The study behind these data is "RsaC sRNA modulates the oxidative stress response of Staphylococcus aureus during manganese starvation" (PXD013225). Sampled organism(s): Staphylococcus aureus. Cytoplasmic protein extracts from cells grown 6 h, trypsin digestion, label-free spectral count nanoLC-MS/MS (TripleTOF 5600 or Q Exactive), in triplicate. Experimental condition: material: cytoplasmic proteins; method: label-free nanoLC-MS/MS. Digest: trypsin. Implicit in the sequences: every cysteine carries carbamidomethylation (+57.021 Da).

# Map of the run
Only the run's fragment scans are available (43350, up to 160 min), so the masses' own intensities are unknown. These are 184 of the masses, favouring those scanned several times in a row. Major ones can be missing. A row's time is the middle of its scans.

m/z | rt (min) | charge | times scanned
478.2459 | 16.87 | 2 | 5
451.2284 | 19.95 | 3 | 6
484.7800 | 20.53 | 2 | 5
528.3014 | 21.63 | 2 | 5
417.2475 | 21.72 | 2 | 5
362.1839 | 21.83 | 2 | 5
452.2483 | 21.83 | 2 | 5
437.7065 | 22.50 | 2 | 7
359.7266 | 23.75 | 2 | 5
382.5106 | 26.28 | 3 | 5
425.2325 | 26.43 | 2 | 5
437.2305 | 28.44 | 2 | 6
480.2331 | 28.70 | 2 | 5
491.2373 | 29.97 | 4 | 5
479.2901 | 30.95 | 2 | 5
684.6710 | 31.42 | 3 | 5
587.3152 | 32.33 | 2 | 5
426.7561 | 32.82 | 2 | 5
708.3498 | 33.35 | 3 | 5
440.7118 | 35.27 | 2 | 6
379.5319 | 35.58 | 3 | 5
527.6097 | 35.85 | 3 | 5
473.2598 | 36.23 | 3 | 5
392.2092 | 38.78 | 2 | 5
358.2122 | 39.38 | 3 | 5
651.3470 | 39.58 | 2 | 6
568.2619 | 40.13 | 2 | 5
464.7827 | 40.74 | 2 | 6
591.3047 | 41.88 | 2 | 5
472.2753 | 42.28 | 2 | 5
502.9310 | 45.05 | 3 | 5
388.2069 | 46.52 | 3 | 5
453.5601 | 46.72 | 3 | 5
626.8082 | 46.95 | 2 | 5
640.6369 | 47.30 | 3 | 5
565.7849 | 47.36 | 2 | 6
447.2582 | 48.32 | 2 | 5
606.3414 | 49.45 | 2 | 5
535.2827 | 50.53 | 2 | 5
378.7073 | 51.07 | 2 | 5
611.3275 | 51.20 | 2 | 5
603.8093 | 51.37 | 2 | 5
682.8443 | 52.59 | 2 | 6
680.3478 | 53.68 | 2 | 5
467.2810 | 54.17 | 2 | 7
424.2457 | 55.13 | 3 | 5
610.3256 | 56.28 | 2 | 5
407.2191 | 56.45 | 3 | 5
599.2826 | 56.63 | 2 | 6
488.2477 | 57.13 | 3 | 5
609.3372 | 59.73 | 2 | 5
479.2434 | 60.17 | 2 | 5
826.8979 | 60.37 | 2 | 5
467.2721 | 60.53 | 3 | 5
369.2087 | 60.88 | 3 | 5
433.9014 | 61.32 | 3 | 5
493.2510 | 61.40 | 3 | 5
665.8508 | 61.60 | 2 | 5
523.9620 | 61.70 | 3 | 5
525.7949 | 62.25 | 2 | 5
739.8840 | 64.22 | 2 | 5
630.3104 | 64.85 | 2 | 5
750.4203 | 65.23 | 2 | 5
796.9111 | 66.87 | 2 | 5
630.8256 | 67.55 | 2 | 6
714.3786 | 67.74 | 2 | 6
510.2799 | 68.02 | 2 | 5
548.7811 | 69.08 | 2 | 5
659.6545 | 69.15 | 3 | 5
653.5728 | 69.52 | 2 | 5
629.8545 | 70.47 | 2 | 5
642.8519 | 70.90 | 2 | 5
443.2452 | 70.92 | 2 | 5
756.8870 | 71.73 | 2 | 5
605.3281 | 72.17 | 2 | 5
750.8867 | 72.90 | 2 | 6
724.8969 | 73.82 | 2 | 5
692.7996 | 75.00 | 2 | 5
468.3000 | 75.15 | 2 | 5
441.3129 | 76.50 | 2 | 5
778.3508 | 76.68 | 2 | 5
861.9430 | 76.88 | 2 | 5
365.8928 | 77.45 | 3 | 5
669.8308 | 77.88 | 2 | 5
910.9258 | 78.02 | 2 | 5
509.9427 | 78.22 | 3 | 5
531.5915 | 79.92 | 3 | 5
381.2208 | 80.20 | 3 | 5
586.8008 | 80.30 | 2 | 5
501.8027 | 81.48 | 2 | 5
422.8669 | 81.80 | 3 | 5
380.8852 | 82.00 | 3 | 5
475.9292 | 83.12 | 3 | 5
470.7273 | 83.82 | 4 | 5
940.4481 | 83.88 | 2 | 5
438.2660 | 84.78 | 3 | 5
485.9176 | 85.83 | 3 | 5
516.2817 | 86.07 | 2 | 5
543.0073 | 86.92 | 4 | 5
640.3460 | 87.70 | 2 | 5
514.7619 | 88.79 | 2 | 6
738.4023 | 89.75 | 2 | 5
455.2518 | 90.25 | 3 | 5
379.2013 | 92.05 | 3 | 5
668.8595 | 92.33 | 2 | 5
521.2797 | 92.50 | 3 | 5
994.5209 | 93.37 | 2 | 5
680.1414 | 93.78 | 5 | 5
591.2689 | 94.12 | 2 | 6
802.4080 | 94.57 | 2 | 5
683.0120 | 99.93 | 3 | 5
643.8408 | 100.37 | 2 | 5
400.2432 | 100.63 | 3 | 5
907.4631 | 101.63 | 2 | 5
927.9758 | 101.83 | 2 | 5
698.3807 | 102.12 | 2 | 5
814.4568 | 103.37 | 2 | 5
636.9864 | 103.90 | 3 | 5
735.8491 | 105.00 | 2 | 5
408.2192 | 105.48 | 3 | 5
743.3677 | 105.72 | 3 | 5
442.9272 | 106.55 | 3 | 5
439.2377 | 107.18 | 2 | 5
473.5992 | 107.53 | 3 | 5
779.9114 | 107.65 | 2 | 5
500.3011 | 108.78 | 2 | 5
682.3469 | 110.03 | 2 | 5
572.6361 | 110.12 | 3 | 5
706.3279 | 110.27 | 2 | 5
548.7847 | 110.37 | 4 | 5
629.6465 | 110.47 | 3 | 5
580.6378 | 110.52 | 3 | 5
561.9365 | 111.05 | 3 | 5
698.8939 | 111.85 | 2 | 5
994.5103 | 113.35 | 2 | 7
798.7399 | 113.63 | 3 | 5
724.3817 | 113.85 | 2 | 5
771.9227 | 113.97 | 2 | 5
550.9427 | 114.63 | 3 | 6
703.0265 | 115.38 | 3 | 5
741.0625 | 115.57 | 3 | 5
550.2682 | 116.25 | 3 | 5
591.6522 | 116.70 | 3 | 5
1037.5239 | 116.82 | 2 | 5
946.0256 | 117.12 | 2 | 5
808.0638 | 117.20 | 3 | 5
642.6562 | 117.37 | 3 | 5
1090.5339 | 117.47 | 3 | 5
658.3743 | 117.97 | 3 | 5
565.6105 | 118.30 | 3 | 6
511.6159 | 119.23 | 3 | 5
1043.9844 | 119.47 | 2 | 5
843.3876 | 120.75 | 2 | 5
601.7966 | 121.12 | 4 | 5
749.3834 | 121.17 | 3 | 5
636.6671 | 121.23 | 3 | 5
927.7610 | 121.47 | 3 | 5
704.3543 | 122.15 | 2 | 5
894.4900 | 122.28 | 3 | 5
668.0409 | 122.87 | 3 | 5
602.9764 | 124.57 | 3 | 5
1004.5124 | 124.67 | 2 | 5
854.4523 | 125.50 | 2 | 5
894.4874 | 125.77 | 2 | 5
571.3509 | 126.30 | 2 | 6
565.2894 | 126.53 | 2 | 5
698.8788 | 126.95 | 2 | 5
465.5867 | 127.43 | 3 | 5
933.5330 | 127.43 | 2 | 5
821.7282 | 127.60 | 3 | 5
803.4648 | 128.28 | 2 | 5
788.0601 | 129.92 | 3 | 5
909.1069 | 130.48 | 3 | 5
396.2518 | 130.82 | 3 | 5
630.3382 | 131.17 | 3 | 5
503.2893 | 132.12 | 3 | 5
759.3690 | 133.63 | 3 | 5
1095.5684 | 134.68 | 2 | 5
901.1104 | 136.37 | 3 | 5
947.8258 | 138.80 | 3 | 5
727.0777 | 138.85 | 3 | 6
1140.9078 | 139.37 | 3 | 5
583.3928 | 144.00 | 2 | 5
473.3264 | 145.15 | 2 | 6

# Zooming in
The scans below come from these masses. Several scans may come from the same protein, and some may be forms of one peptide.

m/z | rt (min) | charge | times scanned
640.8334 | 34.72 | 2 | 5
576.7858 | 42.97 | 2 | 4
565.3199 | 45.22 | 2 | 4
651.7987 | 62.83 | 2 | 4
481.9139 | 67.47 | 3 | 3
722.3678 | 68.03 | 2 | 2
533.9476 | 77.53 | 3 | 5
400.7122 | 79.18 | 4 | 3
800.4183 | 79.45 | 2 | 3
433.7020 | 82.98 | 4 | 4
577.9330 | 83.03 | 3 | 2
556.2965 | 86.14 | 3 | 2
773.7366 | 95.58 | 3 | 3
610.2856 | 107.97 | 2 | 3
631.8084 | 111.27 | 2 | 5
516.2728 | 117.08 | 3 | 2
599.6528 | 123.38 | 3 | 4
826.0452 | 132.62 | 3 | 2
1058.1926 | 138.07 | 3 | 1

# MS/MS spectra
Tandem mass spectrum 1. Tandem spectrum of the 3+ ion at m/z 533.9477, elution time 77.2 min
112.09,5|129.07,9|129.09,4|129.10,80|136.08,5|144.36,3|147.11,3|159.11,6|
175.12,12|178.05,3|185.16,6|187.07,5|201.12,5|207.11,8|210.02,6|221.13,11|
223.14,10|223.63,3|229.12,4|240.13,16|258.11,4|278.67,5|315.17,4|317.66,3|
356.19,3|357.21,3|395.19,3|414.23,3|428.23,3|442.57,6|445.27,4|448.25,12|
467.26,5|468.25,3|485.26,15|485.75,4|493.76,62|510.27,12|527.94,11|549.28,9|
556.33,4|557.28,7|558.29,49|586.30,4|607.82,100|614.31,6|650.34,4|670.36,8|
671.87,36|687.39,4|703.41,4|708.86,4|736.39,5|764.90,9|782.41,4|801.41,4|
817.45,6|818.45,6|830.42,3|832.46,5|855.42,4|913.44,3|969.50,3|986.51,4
Rank 1: AGEKVEPAMIENRR
How sure: high
Source protein: Elongation factor P (efp, P64038)
Fragment annotation: y(10)^2+ at 607.82 | y(8)^2+ at 493.76 | y(9)^2+ at 558.29 | y(11)^2+ at 671.87 | y(1) at 175.12 | y(13)^3+ at 510.27 | y(11)^3+ at 448.25 | p-H2O^3+ at 527.94 | y(3)^2+ at 223.14 | y(9)-H2O^2+ at 549.28 | y(13)^2+ at 764.90 | b(2) at 129.07 | y(5)-NH3 at 670.36 | y(4)-NH3 at 557.28 | b(6) at 614.31 | y(12)^2+ at 736.39 | int(GE) at 187.07 | imm R-NH3 at 112.09 | int(VE-CO) at 201.12 | b(5)-H2O at 467.26 | y(3) at 445.27 | b(8) at 782.41 | int(GEK) at 315.17 | int(VE) at 229.12 | y(8) at 986.51 | b(3) at 258.11 | y(5) at 687.39 | y(6)-NH3 at 801.41 | b(9) at 913.44 | y(8)-NH3 at 969.50 | y(3)-NH3 at 428.23 | b(7)^2+ at 356.19 | int(EKV) at 357.21 | y(3)^2+ 13C at 223.63 | b(5)-NH3 at 468.25

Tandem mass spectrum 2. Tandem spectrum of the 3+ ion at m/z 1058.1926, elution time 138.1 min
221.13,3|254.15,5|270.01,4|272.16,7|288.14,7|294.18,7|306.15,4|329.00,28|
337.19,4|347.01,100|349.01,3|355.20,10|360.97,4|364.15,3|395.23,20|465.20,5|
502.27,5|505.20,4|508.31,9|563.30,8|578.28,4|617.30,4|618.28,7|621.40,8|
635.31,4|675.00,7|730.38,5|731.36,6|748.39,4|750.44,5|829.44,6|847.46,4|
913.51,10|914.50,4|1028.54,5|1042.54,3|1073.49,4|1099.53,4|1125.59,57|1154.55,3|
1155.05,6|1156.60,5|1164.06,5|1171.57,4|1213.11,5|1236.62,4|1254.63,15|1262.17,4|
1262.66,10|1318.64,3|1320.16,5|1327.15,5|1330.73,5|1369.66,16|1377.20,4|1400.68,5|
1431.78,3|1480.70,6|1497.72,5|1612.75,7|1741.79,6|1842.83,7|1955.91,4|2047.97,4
Rank 1: GITTFDLVQNKLTEDQDEPDYELITFK
How sure: high
Source protein: Putative dipeptidase SAV1751 (SAV1751, Q7A2R1)
Fragment annotation: y(9) at 1125.59 | y(3) at 395.23 | y(11) at 1369.66 | y(10) at 1254.63 | b(4)-H2O at 355.20 | y(7) at 913.51 | y(4) at 508.31 | y(9)^2+ at 563.30 | y(5) at 621.40 | b(3) at 272.16 | y(15) at 1842.83 | int(PDYEL) at 618.28 | y(2) at 294.18 | y(13) at 1612.75 | b(8)-H2O at 829.44 | int(PDYELI) at 731.36 | y(19)-NH3^2+ at 1155.05 | y(14) at 1741.79 | y(12)-NH3 at 1480.70 | y(8) at 1028.54 | y(22)^2+ at 1327.15 | y(20)^2+ at 1213.11 | b(12) at 1330.73 | b(5)-H2O at 502.27 | y(12) at 1497.72 | y(6) at 750.44 | b(7)-H2O at 730.38 | b(3)-H2O at 254.15 | int(TTFD) at 465.20 | y(23)^2+ at 1400.68 | int(EPDY) at 505.20 | y(16) at 1955.91 | y(10)-H2O at 1236.62 | b(8) at 847.46 | b(6) at 635.31 | b(18) at 2047.97 | b(6)-H2O at 617.30 | y(18)^2+ at 1099.53 | b(7) at 748.39 | int(TFD) at 364.15 | b(13) at 1431.78 | y(19)-H2O^2+ at 1154.55 | y(22)-NH3^2+ at 1318.64

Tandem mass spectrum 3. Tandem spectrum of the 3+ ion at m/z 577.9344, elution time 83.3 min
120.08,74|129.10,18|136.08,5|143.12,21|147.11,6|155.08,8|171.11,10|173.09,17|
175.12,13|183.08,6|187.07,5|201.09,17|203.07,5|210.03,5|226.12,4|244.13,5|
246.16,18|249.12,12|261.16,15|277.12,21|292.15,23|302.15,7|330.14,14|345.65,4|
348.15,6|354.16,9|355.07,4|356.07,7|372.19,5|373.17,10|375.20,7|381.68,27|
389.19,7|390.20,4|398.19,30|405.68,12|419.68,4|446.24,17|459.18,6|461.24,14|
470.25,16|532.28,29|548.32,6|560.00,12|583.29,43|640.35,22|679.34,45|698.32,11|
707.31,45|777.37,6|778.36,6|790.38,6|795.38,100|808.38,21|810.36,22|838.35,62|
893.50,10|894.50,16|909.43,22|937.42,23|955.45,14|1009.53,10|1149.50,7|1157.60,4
Rank 1: SGERYNMVPDHAEAR
How sure: high
Source protein: Putative dipeptidase SAV1751 (SAV1751, Q7A2R1)
Fragment annotation: y(7) at 795.38 | b(7) at 838.35 | b(6) at 707.31 | y(5) at 583.29 | y(7)^2+ at 398.19 | b(8) at 937.42 | y(5)^2+ at 292.15 | a(8) at 909.43 | a(7) at 810.36 | y(2) at 246.16 | int(AE) at 201.09 | int(AE-CO) at 173.09 | y(4) at 446.24 | y(1) at 175.12 | y(6) at 698.32 | b(6)^2+ at 354.16 | b(10) at 1149.50 | y(3) at 375.20 | y(7)-H2O^2+ at 389.19 | int(AE-H2O) at 183.08 | y(7)-H2O at 777.37 | int(GE) at 187.07 | imm Y at 136.08 | b(7)^2+ at 419.68 | b(6)-NH3^2+ at 345.65

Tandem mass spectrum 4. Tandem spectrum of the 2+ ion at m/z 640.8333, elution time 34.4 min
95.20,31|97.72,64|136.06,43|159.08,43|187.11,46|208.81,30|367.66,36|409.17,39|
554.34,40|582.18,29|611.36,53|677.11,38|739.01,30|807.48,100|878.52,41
Rank 1: ASEDAPVGPGPRK
How sure: fairly high
Source protein: Putative dipeptidase SAV1751 (SAV1751, Q7A2R1)
Fragment annotation: y(8) at 807.48 | y(6) at 611.36 | b(2) at 159.08 | y(9) at 878.52 | y(5) at 554.34

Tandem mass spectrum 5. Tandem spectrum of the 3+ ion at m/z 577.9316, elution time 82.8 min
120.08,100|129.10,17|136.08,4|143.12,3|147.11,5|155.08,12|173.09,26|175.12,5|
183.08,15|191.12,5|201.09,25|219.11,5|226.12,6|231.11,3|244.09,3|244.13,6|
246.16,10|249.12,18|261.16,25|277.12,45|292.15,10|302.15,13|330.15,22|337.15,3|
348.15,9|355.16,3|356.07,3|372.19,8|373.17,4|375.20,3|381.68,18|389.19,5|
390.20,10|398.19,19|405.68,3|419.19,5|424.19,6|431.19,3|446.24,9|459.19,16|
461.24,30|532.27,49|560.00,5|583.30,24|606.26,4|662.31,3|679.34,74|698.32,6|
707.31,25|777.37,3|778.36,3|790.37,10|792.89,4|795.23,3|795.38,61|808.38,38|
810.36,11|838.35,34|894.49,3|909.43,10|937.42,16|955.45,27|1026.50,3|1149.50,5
Same precursor as scan 3 and at about the same time. Shared peaks include that scan's y(2), y(3), y(4), y(5), y(5)^2+, y(6), y(7) and y(7)^2+.
Rank 1: SGERYNMVPDHAEAR
How sure: high
Source protein: Putative dipeptidase SAV1751 (SAV1751, Q7A2R1)
Fragment annotation: y(7) at 795.38 | b(7) at 838.35 | b(6) at 707.31 | y(5) at 583.30 | y(7)^2+ at 398.19 | b(8) at 937.42 | a(7) at 810.36 | y(2) at 246.16 | y(5)^2+ at 292.15 | a(8) at 909.43 | y(4) at 446.24 | y(6) at 698.32 | b(10) at 1149.50 | y(1) at 175.12 | y(7)-H2O^2+ at 389.19 | imm Y at 136.08 | y(7)-H2O at 777.37 | y(3) at 375.20
Further peaks fit a co-eluting peptide: EAFEFAAENK (2+, m/z 578.27): y(1) at 147.11 | b(2) at 201.09 | y(2) at 261.16 | b(3) at 348.15 | y(3) at 390.20 | y(4) at 461.24 | y(5) at 532.27 | y(6) at 679.34 | y(7) at 808.38 | y(8) at 955.45 | y(9) at 1026.50

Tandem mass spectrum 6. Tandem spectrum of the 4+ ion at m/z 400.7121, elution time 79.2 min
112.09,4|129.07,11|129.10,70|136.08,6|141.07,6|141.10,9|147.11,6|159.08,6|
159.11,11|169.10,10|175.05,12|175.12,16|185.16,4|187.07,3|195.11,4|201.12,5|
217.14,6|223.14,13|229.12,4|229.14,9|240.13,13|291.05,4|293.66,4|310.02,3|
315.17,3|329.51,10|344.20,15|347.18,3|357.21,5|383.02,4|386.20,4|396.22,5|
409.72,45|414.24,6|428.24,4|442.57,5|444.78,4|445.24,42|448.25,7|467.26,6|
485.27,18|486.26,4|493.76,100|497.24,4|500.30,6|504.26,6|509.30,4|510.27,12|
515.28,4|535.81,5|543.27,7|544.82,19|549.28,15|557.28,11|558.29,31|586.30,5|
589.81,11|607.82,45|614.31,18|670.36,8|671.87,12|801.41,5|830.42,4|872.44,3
The same neutral mass as scan 1, at another charge, but 2 min later. Recurring here: scan 1's y(1), y(3)^2+, y(8)^2+, y(9)^2+, y(10)^2+, y(11)^2+, y(11)^3+ and y(13)^3+.
Rank 1: AGEKVEPAMIENRR
How sure: high
Source protein: Elongation factor P (efp, P64038)
Fragment annotation: y(8)^2+ at 493.76 | y(10)^2+ at 607.82 | y(6)^2+ at 409.72 | y(7)^2+ at 445.24 | y(9)^2+ at 558.29 | b(6) at 614.31 | y(1) at 175.12 | y(9)-H2O^2+ at 549.28 | y(5)^2+ at 344.20 | y(3)^2+ at 223.14 | y(11)^2+ at 671.87 | y(13)^3+ at 510.27 | y(4)-NH3 at 557.28 | b(2) at 129.07 | y(8)^3+ at 329.51 | int(PA) at 169.10 | int(PA-CO) at 141.10 | y(5)-NH3 at 670.36 | y(11)^3+ at 448.25 | b(5)-H2O at 467.26 | int(GEKV) at 414.24 | int(GE-CO) at 159.08 | y(6)-NH3 at 801.41 | int(VE-CO) at 201.12 | int(EKV) at 357.21 | b(4) at 386.20 | y(3)-NH3 at 428.24 | imm R-NH3 at 112.09 | int(VE) at 229.12 | b(7)-H2O^2+ at 347.18 | int(GEK) at 315.17 | int(GE) at 187.07 | y(7)-NH3 at 872.44

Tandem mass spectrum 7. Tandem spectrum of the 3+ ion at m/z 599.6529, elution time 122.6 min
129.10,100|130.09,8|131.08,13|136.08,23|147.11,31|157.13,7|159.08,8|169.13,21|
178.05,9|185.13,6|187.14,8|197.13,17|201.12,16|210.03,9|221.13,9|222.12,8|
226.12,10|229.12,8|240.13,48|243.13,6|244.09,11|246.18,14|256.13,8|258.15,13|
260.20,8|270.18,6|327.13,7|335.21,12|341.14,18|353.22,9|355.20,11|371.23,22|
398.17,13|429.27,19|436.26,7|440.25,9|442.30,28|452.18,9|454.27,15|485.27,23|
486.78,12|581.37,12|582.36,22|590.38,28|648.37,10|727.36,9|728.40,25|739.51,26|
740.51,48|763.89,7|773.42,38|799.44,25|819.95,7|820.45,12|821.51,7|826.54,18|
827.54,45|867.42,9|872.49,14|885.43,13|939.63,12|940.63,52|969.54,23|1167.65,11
Rank 1: GTLDDKGPTIAAYYAIK
How sure: high
Source protein: Putative dipeptidase SAV1751 (SAV1751, Q7A2R1)
Fragment annotation: y(1)-H2O at 129.10 | y(1) at 147.11 | y(7) at 799.44 | y(6) at 728.40 | imm Y at 136.08 | a(2) at 131.08 | b(9) at 885.43 | y(15)^2+ 13C at 820.45 | y(11) at 1167.65 | y(12)^2+ at 648.37 | b(9)-H2O at 867.42 | y(1)-NH3 at 130.09 | b(2) at 159.08 | y(2) at 260.20 | y(15)^2+ at 819.95

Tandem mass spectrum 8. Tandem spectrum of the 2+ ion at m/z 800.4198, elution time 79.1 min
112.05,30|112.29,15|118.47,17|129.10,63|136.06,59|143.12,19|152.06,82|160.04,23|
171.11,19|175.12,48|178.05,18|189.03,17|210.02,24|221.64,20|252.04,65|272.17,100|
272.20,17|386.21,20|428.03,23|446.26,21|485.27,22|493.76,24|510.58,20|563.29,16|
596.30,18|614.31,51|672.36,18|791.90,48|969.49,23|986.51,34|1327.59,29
Same neutral mass as scan 1, at another charge, but 2 min later. Shared peaks include that scan's b(6), y(1), y(8) and y(8)^2+.
Rank 1: AGEKVEPAMIENRR
How sure: fairly high
Source protein: Elongation factor P (efp, P64038)
Fragment annotation: b(6) at 614.31 | p-NH3^2+ at 791.90 | y(1) at 175.12 | y(8) at 986.51 | y(8)^2+ at 493.76 | y(8)-NH3 at 969.49 | b(5) at 485.27 | b(6)-H2O at 596.30

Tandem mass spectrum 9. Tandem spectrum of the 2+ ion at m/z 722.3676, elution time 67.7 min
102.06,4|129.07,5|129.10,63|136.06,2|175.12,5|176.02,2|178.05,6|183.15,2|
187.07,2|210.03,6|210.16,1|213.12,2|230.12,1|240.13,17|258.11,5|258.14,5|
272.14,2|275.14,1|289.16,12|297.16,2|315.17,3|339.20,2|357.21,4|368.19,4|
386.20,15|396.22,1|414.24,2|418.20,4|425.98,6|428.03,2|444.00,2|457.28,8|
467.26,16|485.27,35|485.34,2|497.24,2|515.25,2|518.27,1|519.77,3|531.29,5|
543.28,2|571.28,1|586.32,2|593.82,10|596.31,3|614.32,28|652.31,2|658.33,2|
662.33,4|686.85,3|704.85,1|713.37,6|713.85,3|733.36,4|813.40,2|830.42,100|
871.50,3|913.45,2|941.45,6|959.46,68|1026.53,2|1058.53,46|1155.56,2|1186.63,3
Compared with scan 6, this peptide measures about 156.10 Da lighter. The peaks in common include that scan's b(2), b(4), b(6) and y(1). Moved by the same mass, divided by the ion's charge: that scan's y(11)^2+ to 593.82 (y(10)^2+ here).
Rank 1: AGEKVEPAMIENR
How sure: high
Source protein: Elongation factor P (efp, P64038)
Fragment annotation: y(7) at 830.42 | y(8) at 959.46 | y(9) at 1058.53 | b(5) at 485.27 | b(6) at 614.32 | int(EK-H2O) at 240.13 | b(5)-H2O at 467.26 | b(4) at 386.20 | y(2) at 289.16 | y(10)^2+ at 593.82 | a(5) at 457.28 | p-H2O^2+ at 713.37 | y(8)-H2O at 941.45 | y(1) at 175.12 | b(3) at 258.11 | b(2) at 129.07 | y(4) at 531.29 | int(EK) at 258.14 | y(6) at 733.36 | y(5) at 662.33 | b(4)-H2O at 368.19 | y(3) at 418.20 | int(EKV) at 357.21 | imm E at 102.06 | y(10) at 1186.63 | p-NH3^2+ at 713.85 | b(6)-H2O at 596.31 | y(12)^2+ at 686.85 | int(GEK) at 315.17 | int(GEK-H2O) at 297.16 | y(7)-NH3 at 813.40 | int(EKV-H2O) at 339.20 | b(9) at 913.45 | int(GE) at 187.07 | y(2)-NH3 at 272.14 | a(6) at 586.32 | y(11)^2+ at 658.33 | b(10) at 1026.53 | int(GEKV) at 414.24 | b(11) at 1155.56 | a(3) at 230.12

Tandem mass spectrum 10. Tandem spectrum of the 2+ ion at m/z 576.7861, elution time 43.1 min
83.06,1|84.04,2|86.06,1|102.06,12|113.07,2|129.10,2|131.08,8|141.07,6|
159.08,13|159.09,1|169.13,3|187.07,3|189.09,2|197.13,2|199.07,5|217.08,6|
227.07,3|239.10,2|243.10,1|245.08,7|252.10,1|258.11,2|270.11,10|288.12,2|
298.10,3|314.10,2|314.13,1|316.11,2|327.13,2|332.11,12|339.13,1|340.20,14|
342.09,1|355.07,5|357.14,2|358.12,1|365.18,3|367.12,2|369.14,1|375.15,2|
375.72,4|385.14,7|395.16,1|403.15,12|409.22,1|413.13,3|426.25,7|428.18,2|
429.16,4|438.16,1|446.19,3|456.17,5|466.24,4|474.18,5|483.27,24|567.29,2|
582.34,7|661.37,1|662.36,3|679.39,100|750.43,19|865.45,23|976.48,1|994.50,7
Relative to scan 4, this peptide measures about 128.09 Da lighter. The peaks in common include scan 4's b(2). Moved by the same mass: that scan's y(5) to 426.25 (y(4) here), y(6) to 483.27 (y(5) here), y(8) to 679.39 (y(7) here), y(9) to 750.43 (y(8) here).
Rank 1: ASEDAPVGPGPR
How sure: high
Source protein: Putative dipeptidase SAV1751 (SAV1751, Q7A2R1)
Fragment annotation: y(7) at 679.39 | y(5) at 483.27 | y(9) at 865.45 | y(8) at 750.43 | y(7)^2+ at 340.20 | b(2) at 159.08 | int(SED) at 332.11 | b(4) at 403.15 | imm E at 102.06 | b(3)-H2O at 270.11 | a(2) at 131.08 | int(ED) at 245.08 | y(10) at 994.50 | y(4) at 426.25 | b(4)-H2O at 385.14 | y(6) at 582.34 | b(2)-H2O at 141.07 | int(SE) at 217.08 | b(5)-H2O at 456.17 | int(SE-H2O) at 199.07 | b(5) at 474.18 | y(8)^2+ at 375.72 | int(DA) at 187.07 | int(PV-CO) at 169.13 | int(ED-H2O) at 227.07 | int(EDA-H2O) at 298.10 | a(5) at 446.19 | y(7)-NH3 at 662.36 | int(SE-CO) at 189.09 | imm E-H2O at 84.04 | int(PV) at 197.13 | a(4) at 375.15 | b(3) at 288.12 | int(SED-H2O) at 314.10 | int(EDA) at 316.11 | y(10)-H2O at 976.48 | y(4)-NH3 at 409.22

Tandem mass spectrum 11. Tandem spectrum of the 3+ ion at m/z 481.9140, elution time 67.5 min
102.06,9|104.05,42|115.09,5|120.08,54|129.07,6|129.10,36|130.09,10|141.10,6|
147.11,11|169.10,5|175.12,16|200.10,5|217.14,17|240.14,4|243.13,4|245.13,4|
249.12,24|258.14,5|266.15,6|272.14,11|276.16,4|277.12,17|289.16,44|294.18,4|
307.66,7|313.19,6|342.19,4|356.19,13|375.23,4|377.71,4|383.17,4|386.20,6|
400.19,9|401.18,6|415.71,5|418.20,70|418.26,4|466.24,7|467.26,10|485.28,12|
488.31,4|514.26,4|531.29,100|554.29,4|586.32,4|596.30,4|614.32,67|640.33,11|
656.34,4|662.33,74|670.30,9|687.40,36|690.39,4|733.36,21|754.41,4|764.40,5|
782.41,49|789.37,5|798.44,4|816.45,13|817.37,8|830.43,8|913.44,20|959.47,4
The same neutral mass as scan 9, in a different charge state and at about the same time. Shared peaks include that scan's y(1), y(2), y(3), y(4), y(5), y(6), y(7) and y(8).
Rank 1: AGEKVEPAMIENR
How sure: high
Source protein: Elongation factor P (efp, P64038)
Fragment annotation: y(4) at 531.29 | y(5) at 662.33 | y(3) at 418.20 | b(6) at 614.32 | b(8) at 782.41 | y(2) at 289.16 | imm M at 104.05 | y(6) at 733.36 | b(9) at 913.44 | int(MI-CO) at 217.14 | y(1) at 175.12 | b(7)^2+ at 356.19 | b(5) at 485.28 | y(2)-NH3 at 272.14 | b(5)-H2O at 467.26 | imm E at 102.06 | y(3)-H2O at 400.19 | y(7) at 830.43 | b(6)^2+ at 307.66 | y(4)^2+ at 266.15 | int(PA-CO) at 141.10 | b(2) at 129.07 | b(4) at 386.20 | y(3)-NH3 at 401.18 | y(7)^2+ at 415.71 | int(EK) at 258.14 | b(8)-H2O at 764.40 | int(PA) at 169.10 | b(6)-H2O at 596.30 | y(4)-NH3 at 514.26 | int(MI) at 245.13 | int(IE) at 243.13 | a(6) at 586.32 | a(8) at 754.41 | y(8) at 959.47 | int(EK-H2O) at 240.14

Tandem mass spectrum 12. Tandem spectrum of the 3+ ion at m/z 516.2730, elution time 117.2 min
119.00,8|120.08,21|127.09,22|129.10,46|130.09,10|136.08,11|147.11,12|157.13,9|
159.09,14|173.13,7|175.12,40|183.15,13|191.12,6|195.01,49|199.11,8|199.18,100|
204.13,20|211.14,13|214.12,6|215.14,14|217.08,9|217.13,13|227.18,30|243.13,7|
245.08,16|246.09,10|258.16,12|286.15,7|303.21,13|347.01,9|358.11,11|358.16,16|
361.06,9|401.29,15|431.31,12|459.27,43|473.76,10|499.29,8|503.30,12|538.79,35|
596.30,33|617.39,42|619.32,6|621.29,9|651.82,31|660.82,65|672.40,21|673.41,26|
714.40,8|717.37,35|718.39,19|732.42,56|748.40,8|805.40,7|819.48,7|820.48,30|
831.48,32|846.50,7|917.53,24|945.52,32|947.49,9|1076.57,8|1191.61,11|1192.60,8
Rank 1: ILEDMNVDWKKR
How sure: high
Source protein: Putative dipeptidase SAV1751 (SAV1751, Q7A2R1)
Fragment annotation: a(2) at 199.18 | y(10)^2+ at 660.82 | y(5) at 732.42 | y(4) at 617.39 | y(1) at 175.12 | y(8)^2+ at 538.79 | y(11)^2+ at 717.37 | y(9)^2+ at 596.30 | y(6) at 831.48 | y(7) at 945.52 | y(10)-H2O^2+ at 651.82 | b(2) at 227.18 | int(ED) at 245.08 | int(LED) at 358.16 | imm W at 159.09 | int(LE-CO) at 215.14 | y(2) at 303.21 | y(3) at 431.31 | y(9) at 1191.61 | int(MN) at 246.09 | int(ED-CO) at 217.08 | y(5)-H2O at 714.40 | y(8) at 1076.57 | int(LE) at 243.13 | int(NV) at 214.12

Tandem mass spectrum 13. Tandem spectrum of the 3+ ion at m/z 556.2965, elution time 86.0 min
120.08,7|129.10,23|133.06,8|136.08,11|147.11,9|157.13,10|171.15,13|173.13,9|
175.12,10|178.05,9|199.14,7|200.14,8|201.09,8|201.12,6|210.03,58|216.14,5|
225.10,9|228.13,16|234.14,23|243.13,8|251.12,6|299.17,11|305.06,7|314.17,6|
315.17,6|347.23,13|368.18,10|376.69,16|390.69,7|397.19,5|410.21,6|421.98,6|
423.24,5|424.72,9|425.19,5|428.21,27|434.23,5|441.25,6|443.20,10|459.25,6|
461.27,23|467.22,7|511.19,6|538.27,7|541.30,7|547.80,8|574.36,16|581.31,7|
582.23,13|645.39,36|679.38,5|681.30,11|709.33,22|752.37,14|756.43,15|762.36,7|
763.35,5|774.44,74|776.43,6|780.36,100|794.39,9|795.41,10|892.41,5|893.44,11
Rank 1: no reliable match

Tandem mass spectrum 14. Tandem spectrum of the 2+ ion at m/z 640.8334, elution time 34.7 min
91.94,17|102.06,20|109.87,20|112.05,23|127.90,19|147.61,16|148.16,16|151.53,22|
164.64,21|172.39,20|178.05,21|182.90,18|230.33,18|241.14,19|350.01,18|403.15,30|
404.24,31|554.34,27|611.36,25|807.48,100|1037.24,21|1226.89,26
The same precursor as scan 4 and at about the same time. Recurring here: scan 4's y(5), y(6) and y(8).
Rank 1: ASEDAPVGPGPRK
How sure: fairly high
Source protein: Putative dipeptidase SAV1751 (SAV1751, Q7A2R1)
Fragment annotation: y(8) at 807.48 | y(8)^2+ at 404.24 | b(4) at 403.15 | y(5) at 554.34 | y(6) at 611.36 | imm E at 102.06

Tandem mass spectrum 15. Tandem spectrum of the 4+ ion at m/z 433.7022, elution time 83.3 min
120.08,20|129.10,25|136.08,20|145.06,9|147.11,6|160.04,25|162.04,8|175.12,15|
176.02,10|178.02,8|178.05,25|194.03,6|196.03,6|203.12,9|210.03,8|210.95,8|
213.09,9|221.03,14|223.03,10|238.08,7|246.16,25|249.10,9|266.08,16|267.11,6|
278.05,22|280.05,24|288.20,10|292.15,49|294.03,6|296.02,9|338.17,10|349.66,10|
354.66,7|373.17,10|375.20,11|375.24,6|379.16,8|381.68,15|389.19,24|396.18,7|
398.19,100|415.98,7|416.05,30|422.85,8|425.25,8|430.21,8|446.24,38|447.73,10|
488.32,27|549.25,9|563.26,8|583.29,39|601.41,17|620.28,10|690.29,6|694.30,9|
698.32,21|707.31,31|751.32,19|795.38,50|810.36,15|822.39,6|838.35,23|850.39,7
Same neutral mass as scan 3, at another charge and at about the same time. The peaks in common include that scan's y(2), y(3), y(4), y(5), y(5)^2+, y(6), y(7) and y(7)^2+.
Rank 1: SGERYNMVPDHAEAR
How sure: high
Source protein: Putative dipeptidase SAV1751 (SAV1751, Q7A2R1)
Fragment annotation: y(7)^2+ at 398.19 | y(7) at 795.38 | y(5)^2+ at 292.15 | y(5) at 583.29 | y(4) at 446.24 | b(6) at 707.31 | y(2) at 246.16 | y(7)-H2O^2+ at 389.19 | b(7) at 838.35 | y(6) at 698.32 | imm Y at 136.08 | y(1) at 175.12 | a(7) at 810.36 | y(3) at 375.20 | y(8)^2+ at 447.73 | y(6)^2+ at 349.66 | b(2) at 145.06 | int(PD) at 213.09 | int(ERYN) at 563.26 | b(4) at 430.21 | b(6)-NH3 at 690.29

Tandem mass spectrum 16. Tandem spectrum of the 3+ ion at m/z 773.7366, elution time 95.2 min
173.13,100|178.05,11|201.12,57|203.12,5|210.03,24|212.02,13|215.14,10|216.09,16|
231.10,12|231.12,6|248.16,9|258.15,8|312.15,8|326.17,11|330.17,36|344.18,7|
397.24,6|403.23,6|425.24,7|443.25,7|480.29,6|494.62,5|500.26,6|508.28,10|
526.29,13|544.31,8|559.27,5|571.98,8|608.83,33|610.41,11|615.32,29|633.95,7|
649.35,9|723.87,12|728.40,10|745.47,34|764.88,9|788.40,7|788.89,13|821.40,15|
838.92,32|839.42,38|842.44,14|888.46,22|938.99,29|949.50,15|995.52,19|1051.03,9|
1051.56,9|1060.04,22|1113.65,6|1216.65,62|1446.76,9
Rank 1: TVELTVTETEPGIKGDTATGATK
How sure: high
Source protein: Elongation factor P (efp, P64038)
Fragment annotation: a(2) at 173.13 | y(13) at 1216.65 | b(2) at 201.12 | y(17)^2+ 13C at 839.42 | b(3) at 330.17 | y(13)^2+ at 608.83 | y(17)^2+ at 838.92 | y(19)^2+ at 938.99 | y(18)^2+ at 888.46 | y(21)^2+ at 1060.04 | y(20)^2+ at 995.52 | y(10) at 949.50 | y(9) at 821.40 | b(5)-H2O at 526.29 | int(TE) at 231.10 | y(15)^2+ at 723.87 | int(ELT-H2O) at 326.17 | int(LT) at 215.14 | y(7) at 649.35 | y(15) at 1446.76 | y(21)-H2O^2+ at 1051.03 | y(2) at 248.16 | b(3)-H2O at 312.15 | b(5) at 544.31 | y(16)^2+ at 788.40 | int(ELT) at 344.18 | b(4)-H2O at 425.24 | b(4) at 443.25
Further peaks fit a co-eluting peptide: TGTGTYGAETYSQYNLPDNAAK (3+, m/z 774.69): y(4) at 403.23 | y(6) at 615.32 | y(7) at 728.40 | y(8) at 842.44

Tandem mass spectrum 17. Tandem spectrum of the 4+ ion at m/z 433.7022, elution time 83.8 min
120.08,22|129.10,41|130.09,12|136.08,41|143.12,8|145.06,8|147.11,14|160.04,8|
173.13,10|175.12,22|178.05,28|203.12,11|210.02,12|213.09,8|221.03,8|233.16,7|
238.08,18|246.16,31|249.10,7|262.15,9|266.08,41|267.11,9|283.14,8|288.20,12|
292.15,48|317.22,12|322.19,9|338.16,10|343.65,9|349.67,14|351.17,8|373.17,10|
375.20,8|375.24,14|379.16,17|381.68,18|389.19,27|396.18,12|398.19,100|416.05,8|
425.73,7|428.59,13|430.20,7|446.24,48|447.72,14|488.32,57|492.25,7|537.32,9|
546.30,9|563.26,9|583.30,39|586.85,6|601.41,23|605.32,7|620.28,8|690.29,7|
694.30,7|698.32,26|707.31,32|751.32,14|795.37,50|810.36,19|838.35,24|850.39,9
The same precursor as scan 15. The peaks in common include scan 15's y(4), y(5), y(5)^2+, y(6), y(6)^2+, y(7), y(7)^2+ and y(8)^2+.
Rank 1: SGERYNMVPDHAEAR
How sure: high
Source protein: Putative dipeptidase SAV1751 (SAV1751, Q7A2R1)
Fragment annotation: y(7)^2+ at 398.19 | y(7) at 795.37 | y(4) at 446.24 | y(5)^2+ at 292.15 | imm Y at 136.08 | y(5) at 583.30 | b(6) at 707.31 | y(2) at 246.16 | y(7)-H2O^2+ at 389.19 | y(6) at 698.32 | b(7) at 838.35 | y(1) at 175.12 | a(7) at 810.36 | y(6)^2+ at 349.67 | y(8)^2+ at 447.72 | int(ERYN) at 563.26 | y(3) at 375.20 | int(PD) at 213.09 | b(2) at 145.06 | b(4) at 430.20 | b(6)-NH3 at 690.29

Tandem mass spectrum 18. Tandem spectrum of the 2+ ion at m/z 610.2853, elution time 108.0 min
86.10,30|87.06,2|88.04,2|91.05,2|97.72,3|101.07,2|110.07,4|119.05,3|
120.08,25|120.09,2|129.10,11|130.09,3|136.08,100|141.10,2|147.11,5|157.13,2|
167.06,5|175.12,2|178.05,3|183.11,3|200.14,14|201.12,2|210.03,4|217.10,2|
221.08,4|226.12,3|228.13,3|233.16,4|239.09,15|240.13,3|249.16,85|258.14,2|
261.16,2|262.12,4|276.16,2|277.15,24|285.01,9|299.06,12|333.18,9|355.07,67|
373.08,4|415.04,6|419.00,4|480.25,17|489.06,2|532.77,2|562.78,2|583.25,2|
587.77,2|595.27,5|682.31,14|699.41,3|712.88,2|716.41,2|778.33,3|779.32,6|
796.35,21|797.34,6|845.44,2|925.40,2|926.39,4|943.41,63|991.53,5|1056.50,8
Rank 1: YLFNSDFGEK
How sure: high
Source protein: Putative dipeptidase SAV1751 (SAV1751, Q7A2R1)
Fragment annotation: imm Y at 136.08 | a(2) at 249.16 | y(8) at 943.41 | imm L/I at 86.10 | imm F at 120.08 | b(2) at 277.15 | y(7) at 796.35 | y(4) at 480.25 | y(6) at 682.31 | y(1)-H2O at 129.10 | y(3) at 333.18 | y(9) at 1056.50 | y(7)-NH3 at 779.32 | y(1) at 147.11 | y(5) at 595.27 | int(FN) at 262.12 | int(LF-CO) at 233.16 | y(1)-NH3 at 130.09 | y(7)-H2O at 778.33 | y(2) at 276.16 | y(8)-H2O at 925.40 | int(LF) at 261.16 | imm D at 88.04 | imm N at 87.06 | y(2)-H2O at 258.14

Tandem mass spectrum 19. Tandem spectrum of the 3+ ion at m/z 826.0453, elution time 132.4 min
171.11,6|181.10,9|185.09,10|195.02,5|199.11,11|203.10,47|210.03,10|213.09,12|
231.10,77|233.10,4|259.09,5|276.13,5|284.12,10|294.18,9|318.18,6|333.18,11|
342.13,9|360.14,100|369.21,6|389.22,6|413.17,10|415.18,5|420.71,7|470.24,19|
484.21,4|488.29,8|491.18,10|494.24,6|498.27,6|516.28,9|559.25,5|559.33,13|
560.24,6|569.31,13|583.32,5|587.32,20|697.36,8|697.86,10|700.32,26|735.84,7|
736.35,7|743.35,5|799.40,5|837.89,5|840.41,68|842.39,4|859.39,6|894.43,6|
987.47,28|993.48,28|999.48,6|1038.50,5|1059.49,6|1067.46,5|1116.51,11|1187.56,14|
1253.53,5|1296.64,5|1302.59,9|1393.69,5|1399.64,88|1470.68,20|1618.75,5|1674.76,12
Rank 1: TEEMPTLGFAPDAEFPCIHGEK
How sure: high
Source protein: Putative dipeptidase SAV1751 (SAV1751, Q7A2R1)
Fragment annotation: b(3) at 360.14 | y(12) at 1399.64 | b(2) at 231.10 | y(7) at 840.41 | a(2) at 203.10 | y(8) at 987.47 | y(18)^2+ at 993.48 | y(12)^2+ at 700.32 | int(PTLGFA) at 587.32 | y(13) at 1470.68 | y(4) at 470.24 | y(10) at 1187.56 | y(15) at 1674.76 | b(2)-H2O at 213.09 | int(PT) at 199.11 | y(9) at 1116.51 | y(3) at 333.18 | int(PDAE) at 413.17 | int(APD) at 284.12 | b(4) at 491.18 | int(PT-H2O) at 181.10 | b(3)-H2O at 342.13 | int(PTLGF) at 516.28 | y(11) at 1302.59 | y(7)^2+ at 420.71 | y(13)^2+ 13C at 736.35 | y(13)^2+ at 735.84 | y(16)^2+ at 894.43 | y(8)^2+ at 494.24 | int(LG) at 171.11 | int(LGF) at 318.18 | b(10)-H2O at 1059.49 | int(PTLG) at 369.21 | b(8) at 859.39 | int(LGFA) at 389.22 | y(15)^2+ at 837.89 | int(GFA) at 276.13 | int(EE) at 259.09 | y(6) at 743.35 | y(5) at 583.32

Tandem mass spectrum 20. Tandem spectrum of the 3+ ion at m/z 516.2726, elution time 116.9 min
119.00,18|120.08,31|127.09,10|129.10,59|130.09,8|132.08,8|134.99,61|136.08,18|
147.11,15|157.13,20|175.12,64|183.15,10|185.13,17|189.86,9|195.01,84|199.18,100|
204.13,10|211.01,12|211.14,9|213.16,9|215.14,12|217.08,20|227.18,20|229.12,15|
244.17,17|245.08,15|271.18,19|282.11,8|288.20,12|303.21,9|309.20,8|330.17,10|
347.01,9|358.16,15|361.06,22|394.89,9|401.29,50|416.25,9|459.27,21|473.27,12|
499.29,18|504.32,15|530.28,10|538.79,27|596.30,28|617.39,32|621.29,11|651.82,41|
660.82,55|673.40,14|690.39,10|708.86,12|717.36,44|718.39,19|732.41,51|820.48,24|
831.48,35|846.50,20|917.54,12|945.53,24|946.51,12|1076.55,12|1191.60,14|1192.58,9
Same precursor as scan 12 and at about the same time. Shared peaks include that scan's y(6), y(7), y(8), y(8)^2+, y(9), y(9)^2+, y(10)^2+ and y(11)^2+.
Rank 1: ILEDMNVDWKKR
How sure: high
Source protein: Putative dipeptidase SAV1751 (SAV1751, Q7A2R1)
Fragment annotation: a(2) at 199.18 | y(1) at 175.12 | y(10)^2+ at 660.82 | y(5) at 732.41 | y(11)^2+ at 717.36 | y(10)-H2O^2+ at 651.82 | y(6) at 831.48 | y(4) at 617.39 | y(9)^2+ at 596.30 | y(8)^2+ at 538.79 | y(7) at 945.53 | b(2) at 227.18 | int(ED-CO) at 217.08 | int(ED) at 245.08 | int(LED) at 358.16 | y(9) at 1191.60 | y(7)^2+ at 473.27 | y(11)-NH3^2+ at 708.86 | y(8) at 1076.55 | y(8)-NH3^2+ at 530.28 | y(2) at 303.21 | y(6)^2+ at 416.25 | y(4)^2+ at 309.20

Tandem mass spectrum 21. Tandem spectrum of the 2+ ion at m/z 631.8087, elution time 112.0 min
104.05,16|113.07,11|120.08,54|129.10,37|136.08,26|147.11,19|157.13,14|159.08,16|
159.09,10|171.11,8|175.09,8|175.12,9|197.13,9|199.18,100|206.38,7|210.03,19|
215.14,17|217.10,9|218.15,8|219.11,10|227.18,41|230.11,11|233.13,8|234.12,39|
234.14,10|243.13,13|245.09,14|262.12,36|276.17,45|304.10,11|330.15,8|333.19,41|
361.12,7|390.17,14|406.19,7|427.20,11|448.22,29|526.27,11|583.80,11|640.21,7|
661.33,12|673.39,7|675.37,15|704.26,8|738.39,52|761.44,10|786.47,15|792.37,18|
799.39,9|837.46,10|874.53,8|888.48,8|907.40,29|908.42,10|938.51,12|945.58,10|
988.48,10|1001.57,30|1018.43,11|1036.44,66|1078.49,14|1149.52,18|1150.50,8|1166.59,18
Against scan 20, this peptide measures about 284.19 Da lighter. The peaks in common include that scan's b(2). Moved by the same mass: that scan's y(4) to 333.19 (y(2) here), y(5) to 448.22 (y(3) here), y(7) to 661.33 (y(5) here), y(8) to 792.37 (y(6) here), y(9) to 907.40 (y(7) here).
Rank 1: ILEDMNVDWK
How sure: high
Source protein: Putative dipeptidase SAV1751 (SAV1751, Q7A2R1)
Fragment annotation: a(2) at 199.18 | y(8) at 1036.44 | y(2) at 333.19 | b(2) at 227.18 | y(1)-H2O at 129.10 | y(3) at 448.22 | y(7) at 907.40 | y(1) at 147.11 | y(6) at 792.37 | y(9) at 1149.52 | imm M at 104.05 | y(5) at 661.33 | y(8)-H2O at 1018.43 | imm W at 159.09 | int(DMN) at 361.12
Further peaks fit a co-eluting peptide: FNINVGIVGDSK (2+, m/z 631.84): y(2) at 234.14 | b(2) at 262.12 | y(4) at 406.19 | y(7) at 675.37 | y(9) at 888.48 | y(10) at 1001.57

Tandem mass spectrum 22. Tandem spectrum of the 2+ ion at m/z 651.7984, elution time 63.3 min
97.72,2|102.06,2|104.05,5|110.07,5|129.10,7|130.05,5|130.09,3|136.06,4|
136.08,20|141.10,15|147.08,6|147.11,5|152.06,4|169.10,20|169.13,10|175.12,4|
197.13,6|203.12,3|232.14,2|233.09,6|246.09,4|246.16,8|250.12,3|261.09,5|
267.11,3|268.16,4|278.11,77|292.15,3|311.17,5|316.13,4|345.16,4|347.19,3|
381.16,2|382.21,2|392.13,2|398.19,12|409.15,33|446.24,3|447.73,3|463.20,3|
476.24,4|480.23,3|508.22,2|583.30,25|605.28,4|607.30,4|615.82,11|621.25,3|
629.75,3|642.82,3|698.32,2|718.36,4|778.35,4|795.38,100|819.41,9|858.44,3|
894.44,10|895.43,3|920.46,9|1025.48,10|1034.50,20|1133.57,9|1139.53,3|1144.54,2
Relative to scan 5, this peptide measures about 429.19 Da lighter. The peaks in common include scan 5's y(1), y(2), y(4), y(5), y(5)^2+, y(6), y(7) and y(7)^2+. Moved by the same mass: scan 5's b(6) to 278.11 (b(2) here), b(7) to 409.15 (b(3) here), b(8) to 508.22 (b(4) here).
Rank 1: YNMVPDHAEAR
How sure: high
Source protein: Putative dipeptidase SAV1751 (SAV1751, Q7A2R1)
Fragment annotation: y(7) at 795.38 | b(2) at 278.11 | b(3) at 409.15 | y(5) at 583.30 | imm Y at 136.08 | y(7)^2+ at 398.19 | y(8) at 894.44 | int(VP-CO) at 169.13 | y(9) at 1025.48 | y(2) at 246.16 | int(VP) at 197.13 | imm H at 110.07 | imm M at 104.05 | b(2)-NH3 at 261.09 | int(NM) at 246.09 | b(5) at 605.28 | int(NMV) at 345.16 | y(1) at 175.12 | y(7)-NH3 at 778.35 | a(2) at 250.12 | y(8)^2+ at 447.73 | y(10) at 1139.53 | y(4) at 446.24 | a(4) at 480.23 | y(5)^2+ at 292.15 | y(6) at 698.32 | imm E at 102.06 | b(3)-NH3 at 392.13 | b(4) at 508.22 | a(3) at 381.16

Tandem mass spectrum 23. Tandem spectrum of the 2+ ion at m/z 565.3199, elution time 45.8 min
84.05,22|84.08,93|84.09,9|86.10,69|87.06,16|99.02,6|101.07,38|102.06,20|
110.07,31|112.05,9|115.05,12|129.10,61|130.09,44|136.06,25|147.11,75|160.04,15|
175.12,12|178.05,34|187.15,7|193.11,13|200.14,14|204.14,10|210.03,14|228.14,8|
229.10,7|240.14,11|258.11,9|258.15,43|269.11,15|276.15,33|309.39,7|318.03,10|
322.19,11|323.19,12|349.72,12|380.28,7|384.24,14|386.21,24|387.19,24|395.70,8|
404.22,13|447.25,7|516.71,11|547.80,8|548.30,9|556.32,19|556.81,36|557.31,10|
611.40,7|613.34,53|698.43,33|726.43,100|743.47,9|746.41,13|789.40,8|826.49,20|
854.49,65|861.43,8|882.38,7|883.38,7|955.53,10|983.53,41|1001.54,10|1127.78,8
Rank 1: NLRTGAIQEK
How sure: high
Source protein: Elongation factor P (efp, P64038)
Fragment annotation: b(7) at 726.43 | imm K-NH3 at 84.08 | y(1) at 147.11 | imm L/I at 86.10 | b(8) at 854.49 | y(1)-H2O at 129.10 | b(6) at 613.34 | y(1)-NH3 at 130.09 | y(2)-H2O at 258.15 | b(9) at 983.53 | imm Q at 101.07 | p-NH3^2+ at 556.81 | a(7) at 698.43 | y(2) at 276.15 | y(3)-NH3 at 387.19 | y(3)-H2O at 386.21 | imm E-H2O at 84.05 | imm E at 102.06 | a(8) at 826.49 | p-H2O^2+ at 556.32 | a(1) at 87.06 | a(2) at 200.14 | b(3) at 384.24 | y(3) at 404.22 | y(7) at 746.41 | a(9) at 955.53 | int(QE) at 258.11 | b(2) at 228.14

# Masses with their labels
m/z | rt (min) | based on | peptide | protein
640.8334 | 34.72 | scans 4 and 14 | ASEDAPVGPGPRK | SAV1751
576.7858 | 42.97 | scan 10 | ASEDAPVGPGPR | SAV1751
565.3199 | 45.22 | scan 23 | NLRTGAIQEK | efp
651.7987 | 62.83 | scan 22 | YNMVPDHAEAR | SAV1751
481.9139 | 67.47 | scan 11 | AGEKVEPAMIENR | efp
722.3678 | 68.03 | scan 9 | AGEKVEPAMIENR | efp
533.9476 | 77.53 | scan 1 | AGEKVEPAMIENRR | efp
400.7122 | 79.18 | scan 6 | AGEKVEPAMIENRR | efp
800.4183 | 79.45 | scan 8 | AGEKVEPAMIENRR | efp
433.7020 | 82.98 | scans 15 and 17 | SGERYNMVPDHAEAR | SAV1751
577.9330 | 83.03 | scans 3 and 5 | SGERYNMVPDHAEAR | SAV1751
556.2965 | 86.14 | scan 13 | unknown | -
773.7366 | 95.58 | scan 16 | TVELTVTETEPGIKGDTATGATK | efp
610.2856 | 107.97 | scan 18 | YLFNSDFGEK | SAV1751
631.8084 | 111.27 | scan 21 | ILEDMNVDWK | SAV1751
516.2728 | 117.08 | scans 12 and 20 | ILEDMNVDWKKR | SAV1751
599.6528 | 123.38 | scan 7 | GTLDDKGPTIAAYYAIK | SAV1751
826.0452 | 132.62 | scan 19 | TEEMPTLGFAPDAEFPCIHGEK | SAV1751
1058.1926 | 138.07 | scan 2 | GITTFDLVQNKLTEDQDEPDYELITFK | SAV1751

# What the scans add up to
- Scans 1, 6, 8, 9, 11, 16 and 23: 4 peptides of Elongation factor P (efp, P64038). These scans cover residues 43-52, 56-69 and 128-150 of its 185 residues.
- Scans 2, 3, 4, 5, 7, 10, 12, 14, 15, 17, 18, 19, 20, 21 and 22: 10 peptides of Putative dipeptidase SAV1751 (SAV1751, Q7A2R1). These scans cover residues 32-44, 112-140, 162-225 and 306-315 of its 469 residues.